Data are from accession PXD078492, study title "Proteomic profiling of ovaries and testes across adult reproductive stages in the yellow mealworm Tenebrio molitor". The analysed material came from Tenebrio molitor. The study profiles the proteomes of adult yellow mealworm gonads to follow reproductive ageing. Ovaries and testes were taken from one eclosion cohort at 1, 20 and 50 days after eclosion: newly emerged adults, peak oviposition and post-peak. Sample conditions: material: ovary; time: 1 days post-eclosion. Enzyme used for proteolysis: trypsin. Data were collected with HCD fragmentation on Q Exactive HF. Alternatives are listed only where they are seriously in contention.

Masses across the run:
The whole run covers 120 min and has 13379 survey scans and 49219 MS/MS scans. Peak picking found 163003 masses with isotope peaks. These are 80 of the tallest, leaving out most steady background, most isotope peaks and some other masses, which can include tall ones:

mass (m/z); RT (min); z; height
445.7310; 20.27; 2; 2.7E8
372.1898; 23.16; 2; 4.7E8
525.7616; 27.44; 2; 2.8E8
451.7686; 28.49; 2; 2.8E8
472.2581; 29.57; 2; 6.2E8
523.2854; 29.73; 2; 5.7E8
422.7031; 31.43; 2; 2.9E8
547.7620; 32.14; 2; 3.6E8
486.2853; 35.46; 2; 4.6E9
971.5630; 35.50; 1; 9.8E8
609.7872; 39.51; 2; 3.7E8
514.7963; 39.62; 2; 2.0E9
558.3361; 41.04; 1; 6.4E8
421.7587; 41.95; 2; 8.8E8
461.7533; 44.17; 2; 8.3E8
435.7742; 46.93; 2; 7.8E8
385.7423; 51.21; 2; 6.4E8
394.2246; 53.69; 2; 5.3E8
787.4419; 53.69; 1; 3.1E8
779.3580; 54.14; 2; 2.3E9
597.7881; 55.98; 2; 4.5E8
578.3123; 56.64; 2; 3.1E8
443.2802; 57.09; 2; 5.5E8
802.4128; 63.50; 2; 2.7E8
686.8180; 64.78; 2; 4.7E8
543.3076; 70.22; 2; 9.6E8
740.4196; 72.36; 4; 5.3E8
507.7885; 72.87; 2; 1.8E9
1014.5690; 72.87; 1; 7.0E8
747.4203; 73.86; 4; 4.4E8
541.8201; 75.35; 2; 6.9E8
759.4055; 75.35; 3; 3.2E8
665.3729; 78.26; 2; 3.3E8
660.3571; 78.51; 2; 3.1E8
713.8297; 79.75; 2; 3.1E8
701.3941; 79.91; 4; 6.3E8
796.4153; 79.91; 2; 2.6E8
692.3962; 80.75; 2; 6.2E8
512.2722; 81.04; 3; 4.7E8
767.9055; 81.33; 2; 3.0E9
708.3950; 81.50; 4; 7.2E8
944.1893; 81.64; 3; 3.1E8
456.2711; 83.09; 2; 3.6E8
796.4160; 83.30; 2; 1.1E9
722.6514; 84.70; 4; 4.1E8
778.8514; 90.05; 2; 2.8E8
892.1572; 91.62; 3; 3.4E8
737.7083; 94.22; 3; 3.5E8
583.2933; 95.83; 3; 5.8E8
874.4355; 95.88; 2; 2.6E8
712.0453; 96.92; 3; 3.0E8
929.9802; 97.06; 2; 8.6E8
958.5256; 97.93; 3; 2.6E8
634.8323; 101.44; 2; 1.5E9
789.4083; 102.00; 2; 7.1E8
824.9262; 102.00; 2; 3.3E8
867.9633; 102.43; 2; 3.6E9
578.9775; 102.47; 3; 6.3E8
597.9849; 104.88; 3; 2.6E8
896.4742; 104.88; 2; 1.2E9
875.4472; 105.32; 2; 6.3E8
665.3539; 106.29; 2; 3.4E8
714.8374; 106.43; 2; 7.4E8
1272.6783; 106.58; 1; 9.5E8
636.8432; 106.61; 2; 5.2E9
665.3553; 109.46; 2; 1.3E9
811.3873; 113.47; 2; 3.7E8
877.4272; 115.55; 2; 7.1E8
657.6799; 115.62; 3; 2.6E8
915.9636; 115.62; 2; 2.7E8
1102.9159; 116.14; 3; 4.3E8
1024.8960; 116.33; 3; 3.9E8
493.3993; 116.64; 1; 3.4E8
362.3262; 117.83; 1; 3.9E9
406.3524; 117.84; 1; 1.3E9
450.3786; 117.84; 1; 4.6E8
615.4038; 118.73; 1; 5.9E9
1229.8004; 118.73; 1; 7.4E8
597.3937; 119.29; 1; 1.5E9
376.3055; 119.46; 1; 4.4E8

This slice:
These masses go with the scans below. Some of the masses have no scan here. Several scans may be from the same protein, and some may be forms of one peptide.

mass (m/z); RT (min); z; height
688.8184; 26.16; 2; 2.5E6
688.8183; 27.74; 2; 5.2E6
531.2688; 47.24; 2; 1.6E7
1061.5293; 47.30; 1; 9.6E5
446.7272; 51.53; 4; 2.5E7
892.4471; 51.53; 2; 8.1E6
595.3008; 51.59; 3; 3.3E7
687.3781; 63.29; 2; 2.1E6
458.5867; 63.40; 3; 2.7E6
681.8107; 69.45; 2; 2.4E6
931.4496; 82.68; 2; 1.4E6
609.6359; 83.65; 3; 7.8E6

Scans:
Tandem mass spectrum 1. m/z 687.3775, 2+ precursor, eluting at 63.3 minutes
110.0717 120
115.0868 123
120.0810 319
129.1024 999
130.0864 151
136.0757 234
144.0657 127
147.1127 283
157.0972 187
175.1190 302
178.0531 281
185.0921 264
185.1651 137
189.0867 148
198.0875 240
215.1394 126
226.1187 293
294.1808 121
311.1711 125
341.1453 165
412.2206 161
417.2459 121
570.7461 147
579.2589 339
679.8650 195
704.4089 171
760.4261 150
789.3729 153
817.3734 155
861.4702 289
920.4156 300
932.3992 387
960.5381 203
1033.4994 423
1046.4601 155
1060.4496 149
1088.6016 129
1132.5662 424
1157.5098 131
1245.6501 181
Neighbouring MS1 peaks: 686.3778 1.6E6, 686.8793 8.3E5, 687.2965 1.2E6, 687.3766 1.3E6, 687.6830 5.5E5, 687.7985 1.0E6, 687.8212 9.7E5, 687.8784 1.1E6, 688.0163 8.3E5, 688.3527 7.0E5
Best match: KLVLMEQDLER, high
Ions assigned:
110.0717 120 ?
115.0868 123 ?
120.0810 319 ?
129.1024 999 ?
130.0864 151 ?
136.0757 234 ?
144.0657 127 ?
147.1127 283 ?
157.0972 187 ?
175.1190 302 y1
178.0531 281 ?
185.0921 264 ?
185.1651 137 ?
189.0867 148 ?
198.0875 240 ?
215.1394 126 ?
226.1187 293 ?
294.1808 121 ?
311.1711 125 ?
341.1453 165 ?
412.2206 161 ?
417.2459 121 y3
570.7461 147 ?
579.2589 339 ?
679.8650 195 ?
704.4089 171 ?
760.4261 150 ?
789.3729 153 y6
817.3734 155 ?
861.4702 289 ?
920.4156 300 y7
932.3992 387 ?
960.5381 203 ?
1033.4994 423 y8
1046.4601 155 ?
1060.4496 149 ?
1088.6016 129 ?
1132.5662 424 y9
1157.5098 131 ?
1245.6501 181 y10

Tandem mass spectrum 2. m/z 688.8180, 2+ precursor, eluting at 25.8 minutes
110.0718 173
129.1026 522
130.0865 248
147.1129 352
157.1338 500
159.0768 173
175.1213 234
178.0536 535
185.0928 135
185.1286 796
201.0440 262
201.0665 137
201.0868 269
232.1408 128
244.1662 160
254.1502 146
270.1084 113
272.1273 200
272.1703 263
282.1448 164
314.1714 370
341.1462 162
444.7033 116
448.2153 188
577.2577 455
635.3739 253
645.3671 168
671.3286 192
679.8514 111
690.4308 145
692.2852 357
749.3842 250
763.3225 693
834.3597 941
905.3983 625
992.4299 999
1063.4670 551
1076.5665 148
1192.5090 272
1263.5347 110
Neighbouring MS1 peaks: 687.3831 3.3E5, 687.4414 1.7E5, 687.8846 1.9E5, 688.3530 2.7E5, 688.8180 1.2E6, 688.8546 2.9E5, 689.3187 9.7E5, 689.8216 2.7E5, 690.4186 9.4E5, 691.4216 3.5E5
Best match: LAEASAAADESE[Carbamidomethyl]R, medium
Ions assigned:
110.0718 173 ?
129.1026 522 ?
130.0865 248 ?
147.1129 352 ?
157.1338 500 a2
159.0768 173 internal AS
175.1213 234 y1
178.0536 535 ?
185.0928 135 ?
185.1286 796 b2
201.0440 262 ?
201.0665 137 ?
201.0868 269 internal AE
232.1408 128 ?
244.1662 160 ?
254.1502 146 ?
270.1084 113 ?
272.1273 200 ?
272.1703 263 ?
282.1448 164 ?
314.1714 370 b3
341.1462 162 ?
444.7033 116 ?
448.2153 188 y3
577.2577 455 y4
635.3739 253 ?
645.3671 168 ?
671.3286 192 ?
679.8514 111 ?
690.4308 145 ?
692.2852 357 y5
749.3842 250 ?
763.3225 693 y6
834.3597 941 y7
905.3983 625 y8
992.4299 999 y9
1063.4670 551 y10
1076.5665 148 ?
1192.5090 272 y11
1263.5347 110 y12

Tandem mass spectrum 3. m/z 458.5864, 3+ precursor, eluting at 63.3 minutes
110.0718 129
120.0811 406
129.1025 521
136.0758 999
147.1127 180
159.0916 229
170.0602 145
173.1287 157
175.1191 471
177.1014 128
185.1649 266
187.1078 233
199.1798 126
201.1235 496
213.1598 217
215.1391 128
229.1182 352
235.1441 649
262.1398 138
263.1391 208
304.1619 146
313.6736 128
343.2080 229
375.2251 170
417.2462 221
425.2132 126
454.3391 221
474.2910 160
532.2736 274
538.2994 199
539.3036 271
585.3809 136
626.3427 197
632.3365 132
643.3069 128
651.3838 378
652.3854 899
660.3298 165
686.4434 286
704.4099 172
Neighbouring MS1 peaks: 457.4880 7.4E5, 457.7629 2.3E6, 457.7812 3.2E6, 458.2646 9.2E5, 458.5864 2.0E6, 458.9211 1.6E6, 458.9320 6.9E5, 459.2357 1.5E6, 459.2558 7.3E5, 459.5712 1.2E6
Best match: KLVLMEQDLER, high
Ions assigned:
110.0718 129 ?
120.0811 406 ?
129.1025 521 ?
136.0758 999 ?
147.1127 180 ?
159.0916 229 ?
170.0602 145 ?
173.1287 157 ?
175.1191 471 y1
177.1014 128 ?
185.1649 266 ?
187.1078 233 ?
199.1798 126 ?
201.1235 496 ?
213.1598 217 ?
215.1391 128 ?
229.1182 352 ?
235.1441 649 ?
262.1398 138 ?
263.1391 208 ?
304.1619 146 y2
313.6736 128 ?
343.2080 229 ?
375.2251 170 ?
417.2462 221 y3
425.2132 126 ?
454.3391 221 b4
474.2910 160 ?
532.2736 274 y4
538.2994 199 ?
539.3036 271 ?
585.3809 136 b5
626.3427 197 ?
632.3365 132 ?
643.3069 128 y5-NH3
651.3838 378 ?
652.3854 899 ?
660.3298 165 y5
686.4434 286 ?
704.4099 172 ?

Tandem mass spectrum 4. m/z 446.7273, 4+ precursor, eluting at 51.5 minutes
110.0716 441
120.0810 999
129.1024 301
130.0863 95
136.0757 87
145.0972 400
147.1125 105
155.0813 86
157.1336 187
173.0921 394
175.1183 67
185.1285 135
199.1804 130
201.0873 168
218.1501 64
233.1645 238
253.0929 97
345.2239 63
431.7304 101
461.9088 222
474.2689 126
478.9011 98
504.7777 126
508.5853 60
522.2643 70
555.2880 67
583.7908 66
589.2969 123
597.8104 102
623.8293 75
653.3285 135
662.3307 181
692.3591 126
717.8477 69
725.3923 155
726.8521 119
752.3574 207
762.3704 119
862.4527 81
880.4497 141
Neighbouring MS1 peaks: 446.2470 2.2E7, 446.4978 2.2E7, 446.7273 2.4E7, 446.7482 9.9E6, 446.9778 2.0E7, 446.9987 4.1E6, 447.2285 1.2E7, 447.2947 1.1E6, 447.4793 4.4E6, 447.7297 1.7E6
Best match: FLAEEADKKYDEVAR, high
Ions assigned:
110.0716 441 ?
120.0810 999 imm(F)
129.1024 301 ?
130.0863 95 ?
136.0757 87 imm(Y)
145.0972 400 ?
147.1125 105 ?
155.0813 86 ?
157.1336 187 internal LA-CO
173.0921 394 internal AE-CO
175.1183 67 y1
185.1285 135 internal LA
199.1804 130 ?
201.0873 168 internal AE
218.1501 64 ?
233.1645 238 a2
253.0929 97 ?
345.2239 63 y3
431.7304 101 y7-H2O^2
461.9088 222 ?
474.2689 126 y4
478.9011 98 ?
504.7777 126 y8^2
508.5853 60 y13^3
522.2643 70 ?
555.2880 67 ?
583.7908 66 ?
589.2969 123 y5
597.8104 102 y10^2
623.8293 75 ?
653.3285 135 y11-H2O^2
662.3307 181 y11^2
692.3591 126 ?
717.8477 69 y12-H2O^2
725.3923 155 ?
726.8521 119 y12^2
752.3574 207 y6
762.3704 119 y13^2
862.4527 81 ?
880.4497 141 y7

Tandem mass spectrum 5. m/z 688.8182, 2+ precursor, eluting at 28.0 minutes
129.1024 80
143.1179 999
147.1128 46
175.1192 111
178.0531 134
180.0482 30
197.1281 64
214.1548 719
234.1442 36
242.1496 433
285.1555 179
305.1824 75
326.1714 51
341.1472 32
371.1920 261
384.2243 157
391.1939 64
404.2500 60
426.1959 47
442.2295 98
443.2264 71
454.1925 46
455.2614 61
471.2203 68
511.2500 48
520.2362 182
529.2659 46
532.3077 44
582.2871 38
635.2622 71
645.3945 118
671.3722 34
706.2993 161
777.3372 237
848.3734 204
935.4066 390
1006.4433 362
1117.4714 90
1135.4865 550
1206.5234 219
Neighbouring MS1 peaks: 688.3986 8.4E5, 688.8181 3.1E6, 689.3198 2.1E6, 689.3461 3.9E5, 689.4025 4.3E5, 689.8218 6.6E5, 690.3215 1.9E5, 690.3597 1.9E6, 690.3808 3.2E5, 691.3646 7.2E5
Best match: [Carbamidomethyl]-LAEASAAADESER, medium
Ions assigned:
129.1024 80 ?
143.1179 999 a1
147.1128 46 ?
175.1192 111 y1
178.0531 134 ?
180.0482 30 ?
197.1281 64 ?
214.1548 719 a2
234.1442 36 ?
242.1496 433 b2
285.1555 179 ?
305.1824 75 ?
326.1714 51 ?
341.1472 32 ?
371.1920 261 b3
384.2243 157 ?
391.1939 64 y3
404.2500 60 ?
426.1959 47 ?
442.2295 98 b4
443.2264 71 ?
454.1925 46 ?
455.2614 61 ?
471.2203 68 ?
511.2500 48 b5-H2O
520.2362 182 y4
529.2659 46 b5
532.3077 44 ?
582.2871 38 b6-H2O
635.2622 71 y5
645.3945 118 ?
671.3722 34 ?
706.2993 161 y6
777.3372 237 y7
848.3734 204 y8
935.4066 390 y9
1006.4433 362 y10
1117.4714 90 y11-H2O
1135.4865 550 y11
1206.5234 219 y12

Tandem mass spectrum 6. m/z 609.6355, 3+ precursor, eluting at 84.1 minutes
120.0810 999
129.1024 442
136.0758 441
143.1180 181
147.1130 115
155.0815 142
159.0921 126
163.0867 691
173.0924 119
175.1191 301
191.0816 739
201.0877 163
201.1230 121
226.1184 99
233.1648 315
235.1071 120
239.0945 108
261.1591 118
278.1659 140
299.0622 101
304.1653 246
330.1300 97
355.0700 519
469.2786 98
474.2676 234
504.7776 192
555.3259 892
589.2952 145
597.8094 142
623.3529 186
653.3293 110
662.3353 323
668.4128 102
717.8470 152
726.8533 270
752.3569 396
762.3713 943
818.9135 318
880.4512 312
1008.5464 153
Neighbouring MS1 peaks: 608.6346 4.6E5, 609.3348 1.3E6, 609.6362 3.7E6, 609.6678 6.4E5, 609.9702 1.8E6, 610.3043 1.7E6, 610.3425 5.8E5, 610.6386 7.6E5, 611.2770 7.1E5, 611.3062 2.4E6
Compared with scan 4, this peptide measures about 43.00 Da heavier. The peaks in common include scan 4's y5, y6, y7, y8^2, y10^2, y11^2, y12^2 and y13^2.
Best match: [Carbamyl]-FLAEEADKKYDEVAR, fairly high
Ions assigned:
120.0810 999 imm(F)
129.1024 442 ?
136.0758 441 imm(Y)
143.1180 181 ?
147.1130 115 ?
155.0815 142 ?
159.0921 126 ?
163.0867 691 a1
173.0924 119 internal AE-CO
175.1191 301 y1
191.0816 739 b1
201.0877 163 internal AE
201.1230 121 ?
226.1184 99 ?
233.1648 315 ?
235.1071 120 ?
239.0945 108 ?
261.1591 118 ?
278.1659 140 ?
299.0622 101 ?
304.1653 246 b2
330.1300 97 internal AEE
355.0700 519 ?
469.2786 98 ?
474.2676 234 y4
504.7776 192 y8^2
555.3259 892 ?
589.2952 145 y5
597.8094 142 y10^2
623.3529 186 ?
653.3293 110 y11-H2O^2
662.3353 323 y11^2
668.4128 102 ?
717.8470 152 y12-H2O^2
726.8533 270 y12^2
752.3569 396 y6
762.3713 943 y13^2
818.9135 318 y14^2
880.4512 312 y7
1008.5464 153 y8

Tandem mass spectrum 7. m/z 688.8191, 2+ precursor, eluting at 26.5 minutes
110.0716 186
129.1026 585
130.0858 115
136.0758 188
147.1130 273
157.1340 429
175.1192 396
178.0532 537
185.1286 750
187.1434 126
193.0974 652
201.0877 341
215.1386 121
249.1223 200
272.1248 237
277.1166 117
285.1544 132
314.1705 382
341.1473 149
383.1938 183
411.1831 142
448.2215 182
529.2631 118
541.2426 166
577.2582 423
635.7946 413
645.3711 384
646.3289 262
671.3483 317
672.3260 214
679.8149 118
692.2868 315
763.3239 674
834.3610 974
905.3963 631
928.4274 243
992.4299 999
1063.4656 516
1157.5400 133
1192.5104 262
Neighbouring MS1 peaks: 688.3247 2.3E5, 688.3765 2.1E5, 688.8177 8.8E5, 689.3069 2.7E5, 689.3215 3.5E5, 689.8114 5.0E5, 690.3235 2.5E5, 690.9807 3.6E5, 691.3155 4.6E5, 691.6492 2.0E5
Best match: LAEASAAADESE[Carbamidomethyl]R, low; LAEASAAADE[Carbamidomethyl]SER, very low
The peaks do not settle the modification site.
Ions assigned, assuming the first:
110.0716 186 ?
129.1026 585 ?
130.0858 115 ?
136.0758 188 ?
147.1130 273 ?
157.1340 429 a2
175.1192 396 y1
178.0532 537 ?
185.1286 750 b2
187.1434 126 ?
193.0974 652 ?
201.0877 341 internal AE
215.1386 121 ?
249.1223 200 ?
272.1248 237 internal AEA
277.1166 117 ?
285.1544 132 ?
314.1705 382 b3
341.1473 149 ?
383.1938 183 ?
411.1831 142 ?
448.2215 182 ?
529.2631 118 ?
541.2426 166 ?
577.2582 423 y4
635.7946 413 ?
645.3711 384 ?
646.3289 262 ?
671.3483 317 ?
672.3260 214 ?
679.8149 118 p-H2O^2
692.2868 315 y5
763.3239 674 y6
834.3610 974 y7
905.3963 631 y8
928.4274 243 ?
992.4299 999 y9
1063.4656 516 y10
1157.5400 133 ?
1192.5104 262 y11

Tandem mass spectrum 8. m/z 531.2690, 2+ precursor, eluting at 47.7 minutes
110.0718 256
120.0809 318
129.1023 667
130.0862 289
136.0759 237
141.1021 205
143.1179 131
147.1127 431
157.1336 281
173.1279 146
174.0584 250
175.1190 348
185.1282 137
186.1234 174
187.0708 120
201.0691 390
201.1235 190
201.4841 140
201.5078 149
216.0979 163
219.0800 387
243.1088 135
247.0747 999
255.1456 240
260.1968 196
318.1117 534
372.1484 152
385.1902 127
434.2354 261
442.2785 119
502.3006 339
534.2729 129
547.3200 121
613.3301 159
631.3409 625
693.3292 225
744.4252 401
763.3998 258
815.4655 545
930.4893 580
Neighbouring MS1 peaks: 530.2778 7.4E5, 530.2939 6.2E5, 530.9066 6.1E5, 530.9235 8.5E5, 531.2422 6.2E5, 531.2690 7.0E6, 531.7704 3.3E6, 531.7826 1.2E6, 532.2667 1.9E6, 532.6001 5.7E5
Best match: MDALENQLK, high
Ions assigned:
110.0718 256 ?
120.0809 318 ?
129.1023 667 y1-H2O
130.0862 289 y1-NH3
136.0759 237 ?
141.1021 205 ?
143.1179 131 ?
147.1127 431 y1
157.1336 281 internal AL-CO
173.1279 146 ?
174.0584 250 ?
175.1190 348 ?
185.1282 137 internal AL
186.1234 174 ?
187.0708 120 internal DA
201.0691 390 ?
201.1235 190 ?
201.4841 140 ?
201.5078 149 ?
216.0979 163 ?
219.0800 387 a2
243.1088 135 internal NQ
247.0747 999 b2
255.1456 240 ?
260.1968 196 y2
318.1117 534 b3
372.1484 152 internal ENQ
385.1902 127 ?
434.2354 261 ?
442.2785 119 ?
502.3006 339 y4
534.2729 129 ?
547.3200 121 ?
613.3301 159 y5-H2O
631.3409 625 y5
693.3292 225 ?
744.4252 401 y6
763.3998 258 ?
815.4655 545 y7
930.4893 580 y8

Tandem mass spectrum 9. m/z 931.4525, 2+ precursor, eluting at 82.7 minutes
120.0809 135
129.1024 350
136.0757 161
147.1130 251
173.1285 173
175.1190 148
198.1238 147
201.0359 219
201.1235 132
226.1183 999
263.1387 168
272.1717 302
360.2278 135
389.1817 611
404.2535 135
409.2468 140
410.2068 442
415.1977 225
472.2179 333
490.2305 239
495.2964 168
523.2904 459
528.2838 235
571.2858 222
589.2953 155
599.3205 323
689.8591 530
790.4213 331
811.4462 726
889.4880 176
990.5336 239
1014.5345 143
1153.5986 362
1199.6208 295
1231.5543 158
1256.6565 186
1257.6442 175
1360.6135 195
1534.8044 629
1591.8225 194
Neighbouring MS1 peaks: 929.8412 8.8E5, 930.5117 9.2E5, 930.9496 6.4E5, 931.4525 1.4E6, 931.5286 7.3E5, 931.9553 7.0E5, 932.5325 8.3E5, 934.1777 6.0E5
Best match: SLADEERMDALENQLK, fairly high
Ions assigned:
120.0809 135 ?
129.1024 350 y1-H2O
136.0757 161 ?
147.1130 251 y1
173.1285 173 a2
175.1190 148 ?
198.1238 147 ?
201.0359 219 ?
201.1235 132 b2
226.1183 999 ?
263.1387 168 ?
272.1717 302 ?
360.2278 135 ?
389.1817 611 ?
404.2535 135 ?
409.2468 140 ?
410.2068 442 ?
415.1977 225 ?
472.2179 333 ?
490.2305 239 ?
495.2964 168 ?
523.2904 459 ?
528.2838 235 ?
571.2858 222 ?
589.2953 155 ?
599.3205 323 ?
689.8591 530 ?
790.4213 331 ?
811.4462 726 ?
889.4880 176 ?
990.5336 239 ?
1014.5345 143 ?
1153.5986 362 ?
1199.6208 295 y10-H2O
1231.5543 158 b11
1256.6565 186 ?
1257.6442 175 ?
1360.6135 195 b12
1534.8044 629 ?
1591.8225 194 ?

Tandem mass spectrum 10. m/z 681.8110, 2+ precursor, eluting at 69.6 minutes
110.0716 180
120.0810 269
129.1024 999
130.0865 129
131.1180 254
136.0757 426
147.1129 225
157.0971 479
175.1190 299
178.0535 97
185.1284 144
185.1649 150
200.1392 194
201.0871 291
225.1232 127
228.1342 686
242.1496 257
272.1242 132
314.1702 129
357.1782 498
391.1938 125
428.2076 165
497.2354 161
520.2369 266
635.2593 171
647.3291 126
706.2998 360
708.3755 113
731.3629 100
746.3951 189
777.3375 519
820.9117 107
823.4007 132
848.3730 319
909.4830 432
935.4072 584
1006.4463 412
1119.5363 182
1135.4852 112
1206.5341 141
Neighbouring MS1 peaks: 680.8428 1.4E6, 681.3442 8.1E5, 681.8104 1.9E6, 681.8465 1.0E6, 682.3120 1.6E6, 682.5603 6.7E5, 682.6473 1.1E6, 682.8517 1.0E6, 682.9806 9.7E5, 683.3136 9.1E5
Best match: [Carbamyl]-LAEASAAADESER, fairly high
Ions assigned:
110.0716 180 ?
120.0810 269 ?
129.1024 999 a1
130.0865 129 ?
131.1180 254 ?
136.0757 426 ?
147.1129 225 ?
157.0971 479 b1
175.1190 299 y1
178.0535 97 ?
185.1284 144 ?
185.1649 150 ?
200.1392 194 a2
201.0871 291 internal AE
225.1232 127 ?
228.1342 686 b2
242.1496 257 ?
272.1242 132 internal AEA
314.1702 129 ?
357.1782 498 b3
391.1938 125 y3
428.2076 165 ?
497.2354 161 b5-H2O
520.2369 266 y4
635.2593 171 y5
647.3291 126 ?
706.2998 360 y6
708.3755 113 ?
731.3629 100 ?
746.3951 189 ?
777.3375 519 y7
820.9117 107 ?
823.4007 132 ?
848.3730 319 y8
909.4830 432 ?
935.4072 584 y9
1006.4463 412 y10
1119.5363 182 ?
1135.4852 112 y11
1206.5341 141 y12

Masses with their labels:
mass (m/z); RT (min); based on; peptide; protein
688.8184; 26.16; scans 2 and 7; LAEASAAADESE[Carbamidomethyl]R (uncertain); Tropomyosin (A0A8J6HQ45), if the peptide is right
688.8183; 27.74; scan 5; [Carbamidomethyl]-LAEASAAADESER (uncertain); Tropomyosin (A0A8J6HQ45), if the peptide is right
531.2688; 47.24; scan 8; MDALENQLK; Tropomyosin (A0A8J6HQ45)
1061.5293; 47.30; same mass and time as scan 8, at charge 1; MDALENQLK; Tropomyosin (A0A8J6HQ45)
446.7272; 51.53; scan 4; FLAEEADKKYDEVAR; Tropomyosin (A0A8J6HQ45)
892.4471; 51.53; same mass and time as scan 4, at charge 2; FLAEEADKKYDEVAR; Tropomyosin (A0A8J6HQ45)
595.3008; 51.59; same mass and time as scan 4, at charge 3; FLAEEADKKYDEVAR; Tropomyosin (A0A8J6HQ45)
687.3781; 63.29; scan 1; KLVLMEQDLER; Tropomyosin (A0A8J6HQ45)
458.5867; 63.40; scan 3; KLVLMEQDLER; Tropomyosin (A0A8J6HQ45)
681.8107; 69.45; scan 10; [Carbamyl]-LAEASAAADESER; Tropomyosin (A0A8J6HQ45)
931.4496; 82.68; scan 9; SLADEERMDALENQLK; Tropomyosin (A0A8J6HQ45)
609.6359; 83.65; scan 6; [Carbamyl]-FLAEEADKKYDEVAR; Tropomyosin (A0A8J6HQ45)

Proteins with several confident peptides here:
- Scans 1, 3, 4, 6, 8, 9 and 10: 5 peptides of Tropomyosin (GEV33_004513, A0A8J6HQ45). These scans cover residues 528-540, 607-622 and 626-651 of its 719 residues. Scans 2, 5 and 7 may belong here too.